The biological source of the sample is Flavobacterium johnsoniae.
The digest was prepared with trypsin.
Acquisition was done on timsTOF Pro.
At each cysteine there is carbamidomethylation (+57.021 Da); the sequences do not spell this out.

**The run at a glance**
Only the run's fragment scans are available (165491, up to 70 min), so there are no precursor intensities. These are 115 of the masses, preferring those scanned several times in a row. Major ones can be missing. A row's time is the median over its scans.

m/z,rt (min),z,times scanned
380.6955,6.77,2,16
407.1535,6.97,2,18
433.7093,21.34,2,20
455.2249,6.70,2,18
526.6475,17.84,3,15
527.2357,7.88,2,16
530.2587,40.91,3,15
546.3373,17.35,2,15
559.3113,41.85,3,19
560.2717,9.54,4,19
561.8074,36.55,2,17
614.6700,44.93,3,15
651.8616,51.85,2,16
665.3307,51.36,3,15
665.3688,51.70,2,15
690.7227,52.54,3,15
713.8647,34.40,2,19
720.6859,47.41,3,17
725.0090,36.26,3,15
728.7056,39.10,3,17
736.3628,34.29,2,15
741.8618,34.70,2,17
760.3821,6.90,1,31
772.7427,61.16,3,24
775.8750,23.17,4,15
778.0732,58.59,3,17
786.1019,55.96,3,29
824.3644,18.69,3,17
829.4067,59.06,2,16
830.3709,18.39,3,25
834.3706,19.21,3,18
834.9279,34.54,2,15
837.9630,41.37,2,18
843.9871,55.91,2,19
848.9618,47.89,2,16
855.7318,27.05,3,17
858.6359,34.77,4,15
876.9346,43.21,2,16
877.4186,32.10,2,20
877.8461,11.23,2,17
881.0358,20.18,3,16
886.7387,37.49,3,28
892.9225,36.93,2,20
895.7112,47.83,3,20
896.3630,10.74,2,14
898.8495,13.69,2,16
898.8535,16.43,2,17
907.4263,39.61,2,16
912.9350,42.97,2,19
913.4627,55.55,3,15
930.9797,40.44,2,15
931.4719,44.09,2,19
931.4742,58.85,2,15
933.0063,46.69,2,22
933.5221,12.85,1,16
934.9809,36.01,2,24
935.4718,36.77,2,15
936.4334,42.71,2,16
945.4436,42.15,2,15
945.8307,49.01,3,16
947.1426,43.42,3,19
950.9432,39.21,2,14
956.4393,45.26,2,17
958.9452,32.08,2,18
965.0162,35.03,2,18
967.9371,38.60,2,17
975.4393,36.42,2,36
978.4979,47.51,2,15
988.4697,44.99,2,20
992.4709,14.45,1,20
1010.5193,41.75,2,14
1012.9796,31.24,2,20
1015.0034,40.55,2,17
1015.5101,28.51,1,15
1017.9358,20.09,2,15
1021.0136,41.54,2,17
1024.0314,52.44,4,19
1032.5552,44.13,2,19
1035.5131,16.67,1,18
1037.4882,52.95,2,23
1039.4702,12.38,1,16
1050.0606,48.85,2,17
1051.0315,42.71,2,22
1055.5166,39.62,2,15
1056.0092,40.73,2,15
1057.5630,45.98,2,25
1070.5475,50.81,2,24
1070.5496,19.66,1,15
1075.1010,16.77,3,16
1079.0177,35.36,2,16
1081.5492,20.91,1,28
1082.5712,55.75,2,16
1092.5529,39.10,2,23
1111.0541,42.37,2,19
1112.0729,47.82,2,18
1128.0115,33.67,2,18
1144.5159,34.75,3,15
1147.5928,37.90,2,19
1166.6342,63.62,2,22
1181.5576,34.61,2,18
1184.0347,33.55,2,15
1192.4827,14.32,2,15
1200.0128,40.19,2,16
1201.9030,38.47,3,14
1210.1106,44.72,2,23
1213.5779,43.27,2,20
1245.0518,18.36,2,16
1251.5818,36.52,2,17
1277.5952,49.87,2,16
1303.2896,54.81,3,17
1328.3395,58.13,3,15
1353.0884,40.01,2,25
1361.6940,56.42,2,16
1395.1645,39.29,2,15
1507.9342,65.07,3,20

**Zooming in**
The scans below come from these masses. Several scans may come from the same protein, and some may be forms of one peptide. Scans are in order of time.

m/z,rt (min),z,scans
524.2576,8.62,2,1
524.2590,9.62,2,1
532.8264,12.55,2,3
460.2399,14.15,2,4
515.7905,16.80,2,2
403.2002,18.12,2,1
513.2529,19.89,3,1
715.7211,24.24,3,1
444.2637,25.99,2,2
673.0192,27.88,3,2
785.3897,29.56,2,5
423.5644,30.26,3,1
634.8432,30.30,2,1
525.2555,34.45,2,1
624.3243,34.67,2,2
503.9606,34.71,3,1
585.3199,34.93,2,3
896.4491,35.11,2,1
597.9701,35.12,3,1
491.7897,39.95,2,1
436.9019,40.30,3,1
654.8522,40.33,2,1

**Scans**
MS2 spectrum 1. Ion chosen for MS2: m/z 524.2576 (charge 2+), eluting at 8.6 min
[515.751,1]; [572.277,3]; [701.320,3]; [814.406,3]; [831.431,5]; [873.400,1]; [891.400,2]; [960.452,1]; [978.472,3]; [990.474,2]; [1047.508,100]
First choice: SELEEERR
P(correct): 90%
Explained peaks: 1047.508: precursor, 831.431: y6, 701.320: y5-NH3, 814.406: y6-NH3, 572.277: y4-NH3, 873.400: b7, 515.751: precursor-NH3^2+

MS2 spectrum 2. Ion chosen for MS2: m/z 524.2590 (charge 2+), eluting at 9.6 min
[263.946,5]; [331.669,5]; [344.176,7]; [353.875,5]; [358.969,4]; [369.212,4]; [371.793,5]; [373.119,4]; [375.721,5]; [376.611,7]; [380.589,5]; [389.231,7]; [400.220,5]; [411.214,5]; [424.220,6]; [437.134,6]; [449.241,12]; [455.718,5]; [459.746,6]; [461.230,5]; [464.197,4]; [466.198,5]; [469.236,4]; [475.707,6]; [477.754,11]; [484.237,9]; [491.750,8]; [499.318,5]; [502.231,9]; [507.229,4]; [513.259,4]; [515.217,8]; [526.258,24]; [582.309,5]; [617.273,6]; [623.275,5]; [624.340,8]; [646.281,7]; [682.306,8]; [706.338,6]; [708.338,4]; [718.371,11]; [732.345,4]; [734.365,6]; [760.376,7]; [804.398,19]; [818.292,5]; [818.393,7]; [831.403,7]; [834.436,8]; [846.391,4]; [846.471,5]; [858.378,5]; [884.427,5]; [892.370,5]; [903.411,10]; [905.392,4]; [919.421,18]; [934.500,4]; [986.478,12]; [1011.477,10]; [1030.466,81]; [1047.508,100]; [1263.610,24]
First choice: KDATPEGMAK
P(correct): 50%
Runners-up: another sequence or form [50%]
Explained peaks: 1047.508: precursor, 804.398: y8, 919.421: y9, 682.306: b7-NH3, 513.259: b5

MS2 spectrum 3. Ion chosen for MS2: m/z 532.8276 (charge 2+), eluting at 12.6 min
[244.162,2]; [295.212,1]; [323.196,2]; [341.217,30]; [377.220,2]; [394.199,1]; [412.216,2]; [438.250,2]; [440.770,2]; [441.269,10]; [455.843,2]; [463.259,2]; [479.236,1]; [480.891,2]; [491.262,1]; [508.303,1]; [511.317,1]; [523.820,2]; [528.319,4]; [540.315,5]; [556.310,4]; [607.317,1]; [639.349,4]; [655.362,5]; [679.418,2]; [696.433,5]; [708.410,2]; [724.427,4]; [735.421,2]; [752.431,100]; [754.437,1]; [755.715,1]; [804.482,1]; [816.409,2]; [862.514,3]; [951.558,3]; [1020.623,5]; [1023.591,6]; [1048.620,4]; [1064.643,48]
First choice: LAKPVGGTPPK
P(correct): 99%
Explained peaks: 752.431: y8, 1064.643: precursor, 341.217: y3, 696.433: a8, 556.310: y6, 724.427: b8, 862.514: y9-H2O, 951.558: y10, 244.162: y2, 523.820: precursor-H2O^2+, 440.770: y9^2+, 412.216: int. PVGGT, 295.212: b3-H2O

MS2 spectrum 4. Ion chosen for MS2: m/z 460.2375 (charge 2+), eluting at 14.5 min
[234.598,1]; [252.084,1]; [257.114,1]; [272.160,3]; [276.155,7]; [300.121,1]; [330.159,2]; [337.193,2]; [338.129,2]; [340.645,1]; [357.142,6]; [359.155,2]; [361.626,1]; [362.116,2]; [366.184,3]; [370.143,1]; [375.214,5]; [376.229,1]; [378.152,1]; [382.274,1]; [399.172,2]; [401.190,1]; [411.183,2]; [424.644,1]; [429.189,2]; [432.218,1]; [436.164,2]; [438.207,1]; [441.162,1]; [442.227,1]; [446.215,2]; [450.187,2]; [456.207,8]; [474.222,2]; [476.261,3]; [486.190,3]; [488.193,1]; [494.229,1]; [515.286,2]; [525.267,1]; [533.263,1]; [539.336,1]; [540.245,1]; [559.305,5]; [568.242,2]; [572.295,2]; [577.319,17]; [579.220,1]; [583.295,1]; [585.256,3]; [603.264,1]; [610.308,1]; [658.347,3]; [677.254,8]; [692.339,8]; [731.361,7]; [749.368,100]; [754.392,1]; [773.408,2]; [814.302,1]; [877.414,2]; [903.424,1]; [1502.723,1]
First choice: GIGDTTVEK
P(correct): 95%
Explained peaks: 749.368: y7, 577.319: y5, 692.339: y6, 731.361: y7-H2O, 276.155: y2, 559.305: y5-H2O, 366.184: y7-H2O^2+

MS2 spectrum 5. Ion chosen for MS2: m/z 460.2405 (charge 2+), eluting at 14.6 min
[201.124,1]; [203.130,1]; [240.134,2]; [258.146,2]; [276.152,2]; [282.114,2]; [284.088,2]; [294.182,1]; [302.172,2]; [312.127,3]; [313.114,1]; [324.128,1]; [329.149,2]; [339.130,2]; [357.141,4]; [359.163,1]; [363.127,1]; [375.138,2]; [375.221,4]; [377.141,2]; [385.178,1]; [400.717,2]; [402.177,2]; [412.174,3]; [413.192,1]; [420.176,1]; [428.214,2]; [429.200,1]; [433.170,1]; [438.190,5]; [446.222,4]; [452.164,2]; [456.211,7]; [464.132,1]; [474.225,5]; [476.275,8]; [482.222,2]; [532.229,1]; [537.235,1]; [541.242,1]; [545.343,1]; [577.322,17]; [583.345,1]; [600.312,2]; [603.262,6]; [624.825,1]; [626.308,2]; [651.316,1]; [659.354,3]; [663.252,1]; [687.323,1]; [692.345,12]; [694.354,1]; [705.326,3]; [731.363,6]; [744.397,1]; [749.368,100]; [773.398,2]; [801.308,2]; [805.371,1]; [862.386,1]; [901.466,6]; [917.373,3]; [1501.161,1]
The same precursor as scan 4 and at about the same time. The peaks in common include that scan's y2, y5, y6 and y7.
First choice: GIGDTTVEK
P(correct): 99%
Explained peaks: 749.368: y7, 577.322: y5, 692.345: y6, 476.275: y4, 731.363: y7-H2O, 375.221: y3, 626.308: b7-H2O, 258.146: y2-H2O, 302.172: int. TTV, 276.152: y2, 201.124: int. TV

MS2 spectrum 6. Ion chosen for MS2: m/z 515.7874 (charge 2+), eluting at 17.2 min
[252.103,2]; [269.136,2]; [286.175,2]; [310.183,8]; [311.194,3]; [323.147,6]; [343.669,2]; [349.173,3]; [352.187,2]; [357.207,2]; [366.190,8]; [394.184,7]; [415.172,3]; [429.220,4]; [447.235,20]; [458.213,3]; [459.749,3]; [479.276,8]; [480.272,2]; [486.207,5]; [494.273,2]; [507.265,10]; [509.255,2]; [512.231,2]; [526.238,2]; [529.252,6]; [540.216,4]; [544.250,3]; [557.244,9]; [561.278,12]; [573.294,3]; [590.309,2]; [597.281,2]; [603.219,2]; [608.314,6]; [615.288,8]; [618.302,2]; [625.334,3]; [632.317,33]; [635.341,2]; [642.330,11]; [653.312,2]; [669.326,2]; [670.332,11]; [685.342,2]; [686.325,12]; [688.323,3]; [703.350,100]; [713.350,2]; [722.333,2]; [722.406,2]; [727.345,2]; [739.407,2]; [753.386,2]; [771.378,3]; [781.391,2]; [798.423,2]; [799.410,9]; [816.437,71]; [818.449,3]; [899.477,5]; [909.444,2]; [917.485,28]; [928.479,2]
First choice: LTIAANHYK
P(correct): 99%
Explained peaks: 703.350: y6, 816.437: y7, 632.317: y5, 917.485: y8, 447.235: y3, 561.278: y4, 686.325: y6-NH3, 799.410: y7-NH3, 615.288: y5-NH3, 394.184: int. AANH, 323.147: int. ANH, 899.477: y8-H2O, 486.207: int. ANHY, 415.172: int. NHY, 544.250: y4-NH3, 343.669: y6-NH3^2+, 286.175: int. TIA

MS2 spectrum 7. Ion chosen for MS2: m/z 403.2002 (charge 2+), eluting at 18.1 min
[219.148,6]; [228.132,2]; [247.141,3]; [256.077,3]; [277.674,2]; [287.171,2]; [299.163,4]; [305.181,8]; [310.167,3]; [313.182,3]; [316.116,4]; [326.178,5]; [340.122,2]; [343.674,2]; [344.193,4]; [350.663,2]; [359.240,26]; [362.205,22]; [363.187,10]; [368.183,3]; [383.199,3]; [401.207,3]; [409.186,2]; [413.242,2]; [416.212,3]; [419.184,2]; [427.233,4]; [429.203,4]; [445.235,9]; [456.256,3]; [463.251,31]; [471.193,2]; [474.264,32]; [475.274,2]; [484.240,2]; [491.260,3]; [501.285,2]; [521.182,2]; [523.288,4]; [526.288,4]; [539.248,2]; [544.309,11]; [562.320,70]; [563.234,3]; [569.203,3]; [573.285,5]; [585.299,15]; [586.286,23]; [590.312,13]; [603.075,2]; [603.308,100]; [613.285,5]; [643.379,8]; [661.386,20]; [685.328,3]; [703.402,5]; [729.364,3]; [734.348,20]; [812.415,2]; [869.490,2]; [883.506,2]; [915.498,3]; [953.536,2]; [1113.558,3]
First choice: AMEDALR
P(correct): 98%
Explained peaks: 603.308: y5, 474.264: y4, 359.240: y3, 586.286: y5-NH3, 734.348: y6, 585.299: y5-H2O, 316.116: int. EDA, 456.256: y4-H2O

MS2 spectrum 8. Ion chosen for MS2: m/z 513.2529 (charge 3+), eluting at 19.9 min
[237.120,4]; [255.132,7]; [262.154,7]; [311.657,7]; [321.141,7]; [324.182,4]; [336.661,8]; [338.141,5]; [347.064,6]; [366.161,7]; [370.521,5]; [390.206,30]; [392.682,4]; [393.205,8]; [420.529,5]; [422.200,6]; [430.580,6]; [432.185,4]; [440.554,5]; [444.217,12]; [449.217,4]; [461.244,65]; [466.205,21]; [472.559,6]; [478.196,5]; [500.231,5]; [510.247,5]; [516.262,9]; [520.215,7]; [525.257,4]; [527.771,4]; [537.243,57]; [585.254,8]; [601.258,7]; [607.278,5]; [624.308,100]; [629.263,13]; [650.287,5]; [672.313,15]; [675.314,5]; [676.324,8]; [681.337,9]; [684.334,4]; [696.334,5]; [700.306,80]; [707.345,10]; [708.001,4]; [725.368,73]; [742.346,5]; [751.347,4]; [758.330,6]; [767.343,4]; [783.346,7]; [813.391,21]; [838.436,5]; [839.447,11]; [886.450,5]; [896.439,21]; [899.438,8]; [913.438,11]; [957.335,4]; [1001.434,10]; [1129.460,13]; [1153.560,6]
First choice: AEHQAYLTYAQSR
P(correct): 99%
Explained peaks: 624.308: y5, 700.306: b6, 725.368: y6, 461.244: y4, 537.243: b5, 390.206: y3, 813.391: b7, 466.205: b4, 896.439: b8-H2O, 672.313: a6, 444.217: y4-NH3, 707.345: y6-H2O, 262.154: y2, 520.215: b5-NH3, 607.278: y5-NH3, 838.436: y7, 338.141: b3, 527.771: y9-H2O^2+, 449.217: b8-NH3^2+

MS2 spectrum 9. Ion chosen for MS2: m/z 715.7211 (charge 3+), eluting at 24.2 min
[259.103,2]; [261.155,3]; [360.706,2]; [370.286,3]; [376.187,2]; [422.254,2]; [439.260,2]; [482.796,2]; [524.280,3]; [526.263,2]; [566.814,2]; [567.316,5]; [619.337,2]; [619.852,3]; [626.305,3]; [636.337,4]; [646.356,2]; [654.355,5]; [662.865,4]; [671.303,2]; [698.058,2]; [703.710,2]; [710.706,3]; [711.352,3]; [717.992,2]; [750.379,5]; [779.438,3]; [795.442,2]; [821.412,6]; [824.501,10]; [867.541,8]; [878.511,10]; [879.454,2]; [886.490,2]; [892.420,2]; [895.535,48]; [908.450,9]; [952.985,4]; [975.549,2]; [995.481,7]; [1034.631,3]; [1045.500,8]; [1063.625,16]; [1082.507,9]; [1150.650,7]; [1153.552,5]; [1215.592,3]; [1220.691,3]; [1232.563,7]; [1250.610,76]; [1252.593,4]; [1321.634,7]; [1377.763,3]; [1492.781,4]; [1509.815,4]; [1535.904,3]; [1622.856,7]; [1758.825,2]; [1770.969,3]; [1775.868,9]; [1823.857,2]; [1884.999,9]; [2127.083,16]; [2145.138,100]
First choice: KLKPVSGNAPASSSANLFDNK
P(correct): 99%
Explained peaks: 2145.138: precursor, 1250.610: y12, 895.535: b9, 1063.625: b11, 824.501: b8, 878.511: b9-NH3, 1884.999: b19, 1082.507: y10, 1775.868: y18, 908.450: y8, 867.541: a9, 995.481: y9, 1150.650: b12, 1622.856: b17, 1321.634: y13, 821.412: y7, 750.379: y6, 654.355: b14-NH3^2+, 1153.552: y11, 567.316: b12-NH3^2+, 1509.815: b16, 1492.781: b16-NH3, 636.337: y5, 662.865: b14^2+, 1377.763: b15-H2O, 261.155: y2, 370.286: b3, 1758.825: y18-NH3, 975.549: b10-NH3, 526.263: int. PVSGNA, 619.337: b13^2+, 376.187: y3, 259.103: int. SGN, 439.260: b9-H2O^2+

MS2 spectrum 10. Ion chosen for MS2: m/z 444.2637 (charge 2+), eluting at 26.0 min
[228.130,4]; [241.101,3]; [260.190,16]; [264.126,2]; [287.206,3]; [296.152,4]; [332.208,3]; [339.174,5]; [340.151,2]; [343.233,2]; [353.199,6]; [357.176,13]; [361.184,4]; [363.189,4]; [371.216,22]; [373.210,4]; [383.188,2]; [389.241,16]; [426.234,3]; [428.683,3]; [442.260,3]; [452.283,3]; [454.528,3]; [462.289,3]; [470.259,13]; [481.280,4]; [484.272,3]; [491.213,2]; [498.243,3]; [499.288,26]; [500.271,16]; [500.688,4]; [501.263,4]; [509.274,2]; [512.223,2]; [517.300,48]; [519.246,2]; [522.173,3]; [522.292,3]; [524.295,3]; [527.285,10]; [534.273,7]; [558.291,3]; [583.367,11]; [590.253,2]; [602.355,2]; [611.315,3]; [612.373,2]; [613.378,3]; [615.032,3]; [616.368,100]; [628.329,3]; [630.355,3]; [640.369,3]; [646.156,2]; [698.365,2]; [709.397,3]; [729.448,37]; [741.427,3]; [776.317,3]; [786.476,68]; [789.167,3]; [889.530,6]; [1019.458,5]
First choice: TGLVQELK
P(correct): 99%
Explained peaks: 616.368: y5, 786.476: y7, 517.300: y4, 729.448: y6, 499.288: b5, 500.271: y4-NH3, 389.241: y3, 470.259: int. LVQE, 357.176: int. VQE, 481.280: b5-H2O, 628.329: b6, 741.427: b7

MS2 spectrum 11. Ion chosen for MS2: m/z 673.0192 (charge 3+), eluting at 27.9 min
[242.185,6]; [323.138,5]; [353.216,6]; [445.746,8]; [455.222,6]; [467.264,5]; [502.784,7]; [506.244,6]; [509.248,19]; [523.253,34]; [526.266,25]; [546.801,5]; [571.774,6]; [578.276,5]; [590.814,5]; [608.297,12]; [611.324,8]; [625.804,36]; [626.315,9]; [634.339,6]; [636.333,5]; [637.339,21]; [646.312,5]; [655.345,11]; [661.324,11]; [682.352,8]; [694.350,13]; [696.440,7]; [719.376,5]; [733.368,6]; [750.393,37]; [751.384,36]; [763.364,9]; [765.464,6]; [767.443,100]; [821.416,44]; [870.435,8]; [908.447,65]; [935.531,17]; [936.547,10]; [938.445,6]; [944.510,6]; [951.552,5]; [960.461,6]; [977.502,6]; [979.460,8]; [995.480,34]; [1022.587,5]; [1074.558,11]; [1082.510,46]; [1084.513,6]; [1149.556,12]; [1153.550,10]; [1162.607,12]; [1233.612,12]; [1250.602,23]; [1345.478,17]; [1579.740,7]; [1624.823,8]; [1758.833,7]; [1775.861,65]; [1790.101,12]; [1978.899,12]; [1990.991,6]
Against scan 9, this peptide measures about 128.11 Da lighter. Recurring here: scan 9's y5, y7, y8, y9, y10, y11, y12 and y18. Moved by the same mass: scan 9's b3 to 242.185 (b2 here), b9 to 767.443 (b8 here), b11 to 935.531 (b10 here).
First choice: LKPVSGNAPASSSANLFDNK
P(correct): 99%
Explained peaks: 767.443: b8, 1775.861: y18, 908.447: y8, 1082.510: y10, 821.416: y7, 625.804: y12^2+, 523.253: y4, 995.480: y9, 526.266: int. PVSGNA, 1250.602: y12, 935.531: b10, 661.324: y13^2+, 1153.550: y11, 1624.823: b17-NH3, 870.435: b18-NH3^2+, 682.352: b15-H2O^2+, 502.784: b11-H2O^2+, 1579.740: y16, 1758.833: y18-NH3, 242.185: b2, 455.222: int. PVSGN, 634.339: b14^2+, 636.333: y5

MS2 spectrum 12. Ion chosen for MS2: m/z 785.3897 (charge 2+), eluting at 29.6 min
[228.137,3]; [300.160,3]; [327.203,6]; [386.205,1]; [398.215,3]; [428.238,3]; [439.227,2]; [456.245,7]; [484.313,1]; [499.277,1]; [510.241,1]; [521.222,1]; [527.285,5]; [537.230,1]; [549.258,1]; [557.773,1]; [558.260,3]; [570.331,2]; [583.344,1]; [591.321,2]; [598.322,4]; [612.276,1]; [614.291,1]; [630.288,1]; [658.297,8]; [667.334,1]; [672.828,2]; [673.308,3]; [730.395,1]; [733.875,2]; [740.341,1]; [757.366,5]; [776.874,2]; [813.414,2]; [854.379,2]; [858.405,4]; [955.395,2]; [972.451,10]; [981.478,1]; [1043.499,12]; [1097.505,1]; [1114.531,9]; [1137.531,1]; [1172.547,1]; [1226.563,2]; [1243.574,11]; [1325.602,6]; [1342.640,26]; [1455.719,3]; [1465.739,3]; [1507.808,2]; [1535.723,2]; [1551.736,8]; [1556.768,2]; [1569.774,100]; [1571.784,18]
First choice: NIVEAANTVMEHNK
P(correct): 99%
Explained peaks: 1569.774: precursor, 1342.640: y12, 1043.499: b10, 1243.574: y11, 972.451: y8, 1114.531: y10, 658.297: y5, 456.245: b4, 1325.602: y12-NH3, 327.203: b3, 757.366: y6, 527.285: b5, 598.322: b6, 858.405: y7, 228.137: b2, 1455.719: y13, 398.215: y3, 813.414: b8, 776.874: precursor-NH3^2+, 439.227: b4-NH3, 1226.563: y11-NH3, 1097.505: y10-NH3, 740.341: y6-NH3, 1172.547: b11, 557.773: y10^2+, 386.205: int. ANTV, 549.258: y10-NH3^2+

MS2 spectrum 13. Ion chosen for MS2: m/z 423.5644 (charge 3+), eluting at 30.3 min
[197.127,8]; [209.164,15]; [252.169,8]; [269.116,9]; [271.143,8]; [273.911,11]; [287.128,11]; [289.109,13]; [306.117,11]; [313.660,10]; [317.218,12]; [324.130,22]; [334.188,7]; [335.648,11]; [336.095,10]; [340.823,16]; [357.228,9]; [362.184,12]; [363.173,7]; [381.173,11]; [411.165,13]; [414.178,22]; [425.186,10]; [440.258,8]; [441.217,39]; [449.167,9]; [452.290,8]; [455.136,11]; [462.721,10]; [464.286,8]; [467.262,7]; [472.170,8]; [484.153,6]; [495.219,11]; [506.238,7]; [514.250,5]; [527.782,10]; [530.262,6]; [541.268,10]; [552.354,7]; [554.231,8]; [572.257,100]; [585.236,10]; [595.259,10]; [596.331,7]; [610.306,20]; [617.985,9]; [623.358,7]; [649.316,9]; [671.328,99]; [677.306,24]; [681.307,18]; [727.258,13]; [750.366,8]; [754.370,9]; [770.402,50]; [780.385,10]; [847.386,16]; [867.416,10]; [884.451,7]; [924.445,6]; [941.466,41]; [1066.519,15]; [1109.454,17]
First choice: LTIGNVVMHER
P(correct): 99%
Explained peaks: 572.257: y4, 671.328: y5, 770.402: y6, 941.466: y8, 441.217: y3, 867.416: y7-NH3, 462.721: y8-NH3^2+, 527.782: y9^2+, 197.127: b2-H2O, 271.143: int. GNV, 884.451: y7, 924.445: y8-NH3

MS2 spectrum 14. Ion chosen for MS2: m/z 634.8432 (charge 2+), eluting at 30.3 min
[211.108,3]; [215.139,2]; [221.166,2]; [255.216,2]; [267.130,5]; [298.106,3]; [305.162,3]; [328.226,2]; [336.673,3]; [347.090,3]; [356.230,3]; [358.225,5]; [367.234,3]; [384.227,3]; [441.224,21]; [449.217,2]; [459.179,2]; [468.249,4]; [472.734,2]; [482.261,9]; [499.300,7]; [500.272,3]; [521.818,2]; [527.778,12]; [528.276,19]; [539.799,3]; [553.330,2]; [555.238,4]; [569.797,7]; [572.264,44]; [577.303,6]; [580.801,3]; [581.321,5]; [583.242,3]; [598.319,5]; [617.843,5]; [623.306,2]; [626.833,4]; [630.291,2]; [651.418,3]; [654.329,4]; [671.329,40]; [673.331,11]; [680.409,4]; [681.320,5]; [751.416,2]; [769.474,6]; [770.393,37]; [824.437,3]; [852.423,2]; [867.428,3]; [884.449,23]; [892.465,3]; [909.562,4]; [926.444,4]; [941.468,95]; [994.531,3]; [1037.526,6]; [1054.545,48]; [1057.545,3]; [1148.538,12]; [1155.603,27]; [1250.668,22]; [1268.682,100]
The same neutral mass as scan 13, in a different charge state and at about the same time. The peaks in common include scan 13's y3, y4, y5, y6, y7, y8 and y9^2+.
First choice: LTIGNVVMHER
P(correct): 99%
Explained peaks: 1268.682: precursor, 941.468: y8, 1054.545: y9, 572.264: y4, 671.329: y5, 770.393: y6, 1155.603: y10, 884.449: y7, 441.224: y3, 527.778: y9^2+, 482.261: b5-NH3, 569.797: y10-NH3^2+, 499.300: b5, 1037.526: y9-NH3, 581.321: b6-NH3, 680.409: b7-NH3, 555.238: y4-NH3, 867.428: y7-NH3, 384.227: int. IGNV, 367.234: b4-H2O, 328.226: b3, 215.139: b2

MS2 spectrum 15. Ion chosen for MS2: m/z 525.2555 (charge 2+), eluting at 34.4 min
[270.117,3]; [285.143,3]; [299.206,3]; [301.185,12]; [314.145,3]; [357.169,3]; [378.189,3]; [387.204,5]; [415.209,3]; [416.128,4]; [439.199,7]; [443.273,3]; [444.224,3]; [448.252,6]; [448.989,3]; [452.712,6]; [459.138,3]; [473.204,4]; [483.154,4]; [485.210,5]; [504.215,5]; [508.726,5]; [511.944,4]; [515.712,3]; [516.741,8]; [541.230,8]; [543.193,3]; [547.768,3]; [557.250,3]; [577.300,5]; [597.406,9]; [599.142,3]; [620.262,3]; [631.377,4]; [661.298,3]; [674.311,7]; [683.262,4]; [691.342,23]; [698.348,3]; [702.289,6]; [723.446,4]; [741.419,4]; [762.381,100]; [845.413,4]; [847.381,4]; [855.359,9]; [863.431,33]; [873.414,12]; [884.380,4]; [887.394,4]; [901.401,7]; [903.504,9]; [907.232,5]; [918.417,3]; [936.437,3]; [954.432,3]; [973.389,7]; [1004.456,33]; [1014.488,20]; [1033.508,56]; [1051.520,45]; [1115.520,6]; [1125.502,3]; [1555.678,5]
First choice: WTANEFGPK
P(correct): 99%
Explained peaks: 762.381: y7, 863.431: y8, 691.342: y6, 301.185: y3, 516.741: precursor-NH3^2+, 674.311: y6-NH3, 448.252: y4, 577.300: y5, 845.413: y8-H2O

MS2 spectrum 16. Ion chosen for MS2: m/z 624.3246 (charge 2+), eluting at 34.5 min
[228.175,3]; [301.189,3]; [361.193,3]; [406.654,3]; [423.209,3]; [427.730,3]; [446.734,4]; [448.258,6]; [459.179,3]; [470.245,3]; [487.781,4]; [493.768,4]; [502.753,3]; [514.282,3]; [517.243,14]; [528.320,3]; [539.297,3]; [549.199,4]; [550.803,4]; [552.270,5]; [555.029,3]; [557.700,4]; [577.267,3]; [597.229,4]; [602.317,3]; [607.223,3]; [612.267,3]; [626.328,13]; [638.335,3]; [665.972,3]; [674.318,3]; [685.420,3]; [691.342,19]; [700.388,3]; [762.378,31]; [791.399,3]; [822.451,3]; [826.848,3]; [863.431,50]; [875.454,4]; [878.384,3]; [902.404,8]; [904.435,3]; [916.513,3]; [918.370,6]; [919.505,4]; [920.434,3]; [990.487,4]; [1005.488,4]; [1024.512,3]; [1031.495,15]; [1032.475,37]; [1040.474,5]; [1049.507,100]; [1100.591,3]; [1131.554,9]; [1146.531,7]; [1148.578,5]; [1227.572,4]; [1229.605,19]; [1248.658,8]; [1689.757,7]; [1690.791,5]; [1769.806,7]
Against scan 15, this peptide measures about 198.14 Da heavier. Recurring here: that scan's y3, y4, y6, y7 and y8.
First choice: VVWTANEFGPK
P(correct): 99%
Explained peaks: 1049.507: y9, 863.431: y8, 1032.475: y9-NH3, 762.378: y7, 691.342: y6, 1031.495: y9-H2O, 1131.554: y10-NH3, 448.258: y4, 1148.578: y10, 674.318: y6-NH3, 301.189: y3, 539.297: b5-H2O, 423.209: y8-H2O^2+

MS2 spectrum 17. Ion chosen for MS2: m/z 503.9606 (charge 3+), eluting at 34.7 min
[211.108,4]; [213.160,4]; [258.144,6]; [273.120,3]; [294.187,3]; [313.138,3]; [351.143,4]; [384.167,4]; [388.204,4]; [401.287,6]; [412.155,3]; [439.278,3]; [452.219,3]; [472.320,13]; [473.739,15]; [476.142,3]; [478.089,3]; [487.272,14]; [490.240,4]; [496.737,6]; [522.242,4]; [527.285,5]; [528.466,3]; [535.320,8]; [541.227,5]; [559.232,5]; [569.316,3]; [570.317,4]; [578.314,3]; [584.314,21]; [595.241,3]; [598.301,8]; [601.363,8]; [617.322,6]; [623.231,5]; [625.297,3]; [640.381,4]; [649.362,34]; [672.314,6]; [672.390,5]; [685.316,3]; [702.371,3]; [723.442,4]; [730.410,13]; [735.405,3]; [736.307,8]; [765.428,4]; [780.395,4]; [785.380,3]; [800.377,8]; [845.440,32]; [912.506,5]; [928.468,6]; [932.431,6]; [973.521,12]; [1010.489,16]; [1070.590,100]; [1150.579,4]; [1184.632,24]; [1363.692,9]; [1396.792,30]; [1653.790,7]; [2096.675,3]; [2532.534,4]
First choice: LVINPKDEEALIR
P(correct): 99%
Explained peaks: 1070.590: y9, 649.362: y11^2+, 845.440: y7, 1396.792: y12, 1184.632: y10, 584.314: y10-NH3^2+, 487.272: y8^2+, 730.410: y6, 472.320: y4, 973.521: y8, 601.363: y5, 401.287: y3, 527.285: y9-NH3^2+, 213.160: b2

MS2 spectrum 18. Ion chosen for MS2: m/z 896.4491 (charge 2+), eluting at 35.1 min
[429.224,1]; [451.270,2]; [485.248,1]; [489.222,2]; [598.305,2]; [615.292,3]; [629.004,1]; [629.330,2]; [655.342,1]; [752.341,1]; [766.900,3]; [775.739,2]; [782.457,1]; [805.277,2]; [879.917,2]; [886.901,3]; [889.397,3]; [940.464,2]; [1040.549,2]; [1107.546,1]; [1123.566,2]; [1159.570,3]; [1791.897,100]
First choice: MQNQLHNGSFAILYR
P(correct): 90%
Explained peaks: 1791.897: precursor, 615.292: b5, 766.900: y13^2+, 451.270: y3, 1040.549: y9, 782.457: y6, 752.341: b6

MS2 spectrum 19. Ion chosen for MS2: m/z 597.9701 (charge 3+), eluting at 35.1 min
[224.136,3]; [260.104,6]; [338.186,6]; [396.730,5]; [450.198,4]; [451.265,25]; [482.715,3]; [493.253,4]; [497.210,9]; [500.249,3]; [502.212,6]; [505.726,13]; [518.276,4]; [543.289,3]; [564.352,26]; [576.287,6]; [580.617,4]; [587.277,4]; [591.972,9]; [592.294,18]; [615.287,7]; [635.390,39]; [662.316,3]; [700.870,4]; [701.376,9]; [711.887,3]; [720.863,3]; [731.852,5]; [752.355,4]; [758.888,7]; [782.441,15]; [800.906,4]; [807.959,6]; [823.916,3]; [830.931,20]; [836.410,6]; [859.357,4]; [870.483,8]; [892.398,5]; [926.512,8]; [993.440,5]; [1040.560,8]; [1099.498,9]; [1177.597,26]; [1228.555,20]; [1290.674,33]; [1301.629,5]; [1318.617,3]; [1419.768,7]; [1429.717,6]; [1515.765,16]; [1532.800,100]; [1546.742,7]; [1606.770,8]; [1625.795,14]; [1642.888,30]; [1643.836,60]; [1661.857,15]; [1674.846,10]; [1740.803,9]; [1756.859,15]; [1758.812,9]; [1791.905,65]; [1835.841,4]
Same neutral mass as scan 18, at another charge and at about the same time. Shared peaks include that scan's b5, b6, y3, y6 and y9.
First choice: MQNQLHNGSFAILYR
P(correct): 99%
Explained peaks: 1532.800: y13, 1791.905: precursor, 1643.836: y14-NH3, 635.390: y5, 1290.674: y11, 564.352: y4, 1177.597: y10, 451.265: y3, 1228.555: b11, 830.931: y14^2+, 592.294: precursor-NH3^3+, 1515.765: y13-NH3, 782.441: y6, 505.726: b9^2+, 701.376: y12-NH3^2+, 497.210: b9-NH3^2+, 591.972: precursor-H2O^3+, 1040.560: y9, 926.512: y8, 615.287: b5, 260.104: b2, 338.186: y2, 502.212: b4, 993.440: b9-NH3, 700.870: y12-H2O^2+, 752.355: b6, 493.253: int. NQLH, 662.316: b12-H2O^2+

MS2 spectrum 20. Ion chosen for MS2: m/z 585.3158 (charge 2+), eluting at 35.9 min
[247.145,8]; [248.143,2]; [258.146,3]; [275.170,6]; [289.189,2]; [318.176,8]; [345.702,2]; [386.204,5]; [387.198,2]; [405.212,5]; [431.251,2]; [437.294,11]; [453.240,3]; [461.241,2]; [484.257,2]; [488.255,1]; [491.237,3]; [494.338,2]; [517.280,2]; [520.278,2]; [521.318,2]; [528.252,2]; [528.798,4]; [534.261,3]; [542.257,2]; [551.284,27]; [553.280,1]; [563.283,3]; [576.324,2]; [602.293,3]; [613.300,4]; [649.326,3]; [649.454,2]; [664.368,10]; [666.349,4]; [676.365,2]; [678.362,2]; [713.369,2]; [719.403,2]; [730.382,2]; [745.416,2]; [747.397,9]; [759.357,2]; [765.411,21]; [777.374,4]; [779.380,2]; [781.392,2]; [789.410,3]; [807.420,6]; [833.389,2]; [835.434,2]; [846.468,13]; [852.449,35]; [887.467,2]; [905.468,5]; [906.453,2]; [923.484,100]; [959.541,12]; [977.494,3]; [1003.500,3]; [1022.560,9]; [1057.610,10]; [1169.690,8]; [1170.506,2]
First choice: FVASTIFEQK
P(correct): 99%
Explained peaks: 923.484: y8, 852.449: y7, 551.284: y4, 765.411: y6, 664.368: y5, 747.397: y6-H2O, 1022.560: y9, 247.145: b2, 318.176: b3, 275.170: y2, 386.204: y3-H2O, 405.212: b4, 905.468: y8-H2O, 258.146: y2-NH3, 534.261: y4-NH3, 453.240: y8-H2O^2+, 835.434: y7-NH3, 387.198: b4-H2O, 906.453: y8-NH3, 488.255: b5-H2O

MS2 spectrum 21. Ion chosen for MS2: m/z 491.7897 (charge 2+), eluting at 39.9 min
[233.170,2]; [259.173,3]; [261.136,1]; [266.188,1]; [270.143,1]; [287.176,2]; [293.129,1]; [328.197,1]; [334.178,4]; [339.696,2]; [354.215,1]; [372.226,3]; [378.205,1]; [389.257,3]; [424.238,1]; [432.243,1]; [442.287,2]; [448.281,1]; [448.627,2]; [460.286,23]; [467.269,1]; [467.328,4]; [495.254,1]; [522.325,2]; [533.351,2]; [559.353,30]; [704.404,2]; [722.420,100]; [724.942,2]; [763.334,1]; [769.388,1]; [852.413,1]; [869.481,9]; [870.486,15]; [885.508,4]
First choice: LFYVALTR
P(correct): 99%
Explained peaks: 722.420: y6, 559.353: y5, 460.286: y4, 869.481: y7, 389.257: y3, 372.226: y3-NH3, 704.404: y6-H2O

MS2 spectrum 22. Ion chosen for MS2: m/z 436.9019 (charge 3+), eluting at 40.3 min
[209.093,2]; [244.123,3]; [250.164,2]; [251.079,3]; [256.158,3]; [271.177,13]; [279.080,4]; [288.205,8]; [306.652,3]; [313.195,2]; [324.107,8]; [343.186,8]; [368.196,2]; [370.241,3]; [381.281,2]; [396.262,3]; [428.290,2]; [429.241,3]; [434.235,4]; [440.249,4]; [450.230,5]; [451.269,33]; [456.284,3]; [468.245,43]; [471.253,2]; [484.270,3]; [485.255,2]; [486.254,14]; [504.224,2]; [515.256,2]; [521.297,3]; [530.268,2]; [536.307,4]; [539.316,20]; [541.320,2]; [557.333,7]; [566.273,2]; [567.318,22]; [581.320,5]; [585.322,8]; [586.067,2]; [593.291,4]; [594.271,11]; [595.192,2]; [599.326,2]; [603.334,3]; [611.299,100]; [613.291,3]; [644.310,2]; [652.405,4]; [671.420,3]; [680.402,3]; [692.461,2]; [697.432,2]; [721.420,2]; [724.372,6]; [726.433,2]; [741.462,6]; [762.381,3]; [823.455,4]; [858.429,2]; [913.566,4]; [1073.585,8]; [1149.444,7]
First choice: EIKDVLCYLR
P(correct): 99%
Explained peaks: 611.299: y4, 468.245: b4-H2O, 451.269: y3, 567.318: b5-H2O, 486.254: b4, 271.177: y2-NH3, 594.271: y4-NH3, 288.205: y2, 585.322: b5, 557.333: a5, 724.372: y5, 581.320: y9-H2O^2+, 823.455: y6, 434.235: y3-NH3, 456.284: int. IKDV, 680.402: b6-H2O, 858.429: b7

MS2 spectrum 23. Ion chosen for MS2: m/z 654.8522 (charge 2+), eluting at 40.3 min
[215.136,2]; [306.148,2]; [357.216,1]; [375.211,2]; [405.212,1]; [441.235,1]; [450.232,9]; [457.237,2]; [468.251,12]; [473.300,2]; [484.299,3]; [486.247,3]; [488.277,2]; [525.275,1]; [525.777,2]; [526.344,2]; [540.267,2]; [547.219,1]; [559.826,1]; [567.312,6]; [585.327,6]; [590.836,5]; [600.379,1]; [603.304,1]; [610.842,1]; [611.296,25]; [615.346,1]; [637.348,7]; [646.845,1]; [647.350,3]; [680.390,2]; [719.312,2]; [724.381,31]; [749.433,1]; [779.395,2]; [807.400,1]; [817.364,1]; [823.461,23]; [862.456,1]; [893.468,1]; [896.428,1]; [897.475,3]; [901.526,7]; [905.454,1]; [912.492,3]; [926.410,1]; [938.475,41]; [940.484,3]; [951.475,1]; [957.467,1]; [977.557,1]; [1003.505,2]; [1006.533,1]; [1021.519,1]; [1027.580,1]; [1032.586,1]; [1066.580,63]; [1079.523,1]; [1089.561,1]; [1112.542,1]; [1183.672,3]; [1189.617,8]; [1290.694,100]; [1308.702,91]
The same neutral mass as scan 22, in a different charge state and at about the same time. Recurring here: scan 22's b4, b5, y4, y5 and y6.
First choice: EIKDVLCYLR
P(correct): 99%
Explained peaks: 1308.702: precursor, 1066.580: y8, 938.475: y7, 724.381: y5, 611.296: y4, 823.461: y6, 468.251: b4-H2O, 567.312: b5-H2O, 585.327: b5, 486.247: b4, 680.390: b6-H2O, 1003.505: b8-H2O, 215.136: a2, 525.275: y8-NH3^2+, 357.216: int. IKD, 1021.519: b8

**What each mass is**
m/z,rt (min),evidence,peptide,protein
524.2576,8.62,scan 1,SELEEERR,DNA 3'-5' helicase (A5FFS5)
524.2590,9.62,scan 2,KDATPEGMAK (uncertain),"DNA 3'-5' helicase (A5FFS5), if the peptide is right"
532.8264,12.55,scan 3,LAKPVGGTPPK,DNA 3'-5' helicase (A5FFS5)
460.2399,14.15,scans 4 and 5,GIGDTTVEK,DNA 3'-5' helicase (A5FFS5)
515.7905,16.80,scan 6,LTIAANHYK,DNA 3'-5' helicase (A5FFS5)
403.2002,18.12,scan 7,AMEDALR,DNA 3'-5' helicase (A5FFS5)
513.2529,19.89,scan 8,AEHQAYLTYAQSR,DNA 3'-5' helicase (A5FFS5)
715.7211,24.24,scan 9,KLKPVSGNAPASSSANLFDNK,DNA 3'-5' helicase (A5FFS5)
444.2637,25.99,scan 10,TGLVQELK,DNA 3'-5' helicase (A5FFS5)
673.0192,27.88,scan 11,LKPVSGNAPASSSANLFDNK,DNA 3'-5' helicase (A5FFS5)
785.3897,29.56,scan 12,NIVEAANTVMEHNK,DNA 3'-5' helicase (A5FFS5)
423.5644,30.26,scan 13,LTIGNVVMHER,DNA 3'-5' helicase (A5FFS5)
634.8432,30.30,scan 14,LTIGNVVMHER,DNA 3'-5' helicase (A5FFS5)
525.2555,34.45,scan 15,WTANEFGPK,DNA 3'-5' helicase (A5FFS5)
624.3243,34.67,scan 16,VVWTANEFGPK,DNA 3'-5' helicase (A5FFS5)
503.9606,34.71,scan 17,LVINPKDEEALIR,DNA 3'-5' helicase (A5FFS5)
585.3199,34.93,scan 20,FVASTIFEQK,DNA 3'-5' helicase (A5FFS5)
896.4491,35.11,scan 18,MQNQLHNGSFAILYR,DNA 3'-5' helicase (A5FFS5)
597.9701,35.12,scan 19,MQNQLHNGSFAILYR,DNA 3'-5' helicase (A5FFS5)
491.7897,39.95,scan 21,LFYVALTR,DNA 3'-5' helicase (A5FFS5)
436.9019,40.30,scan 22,EIKDVLCYLR,DNA 3'-5' helicase (A5FFS5)
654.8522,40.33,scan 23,EIKDVLCYLR,DNA 3'-5' helicase (A5FFS5)

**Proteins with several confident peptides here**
- Scans 1, 3, 4, 5, 6, 7, 8, 9, 10, 11, 12, 13, 14, 15, 16, 17, 18, 19, 20, 21, 22 and 23: 18 peptides of DNA 3'-5' helicase (Fjoh_2924, A5FFS5). These scans cover residues 293-306, 312-322, 337-361, 368-374, 393-415, 423-440, 495-502, 599-627, 681-691 and 706-737 of its 778 residues. Scan 2 may belong here too.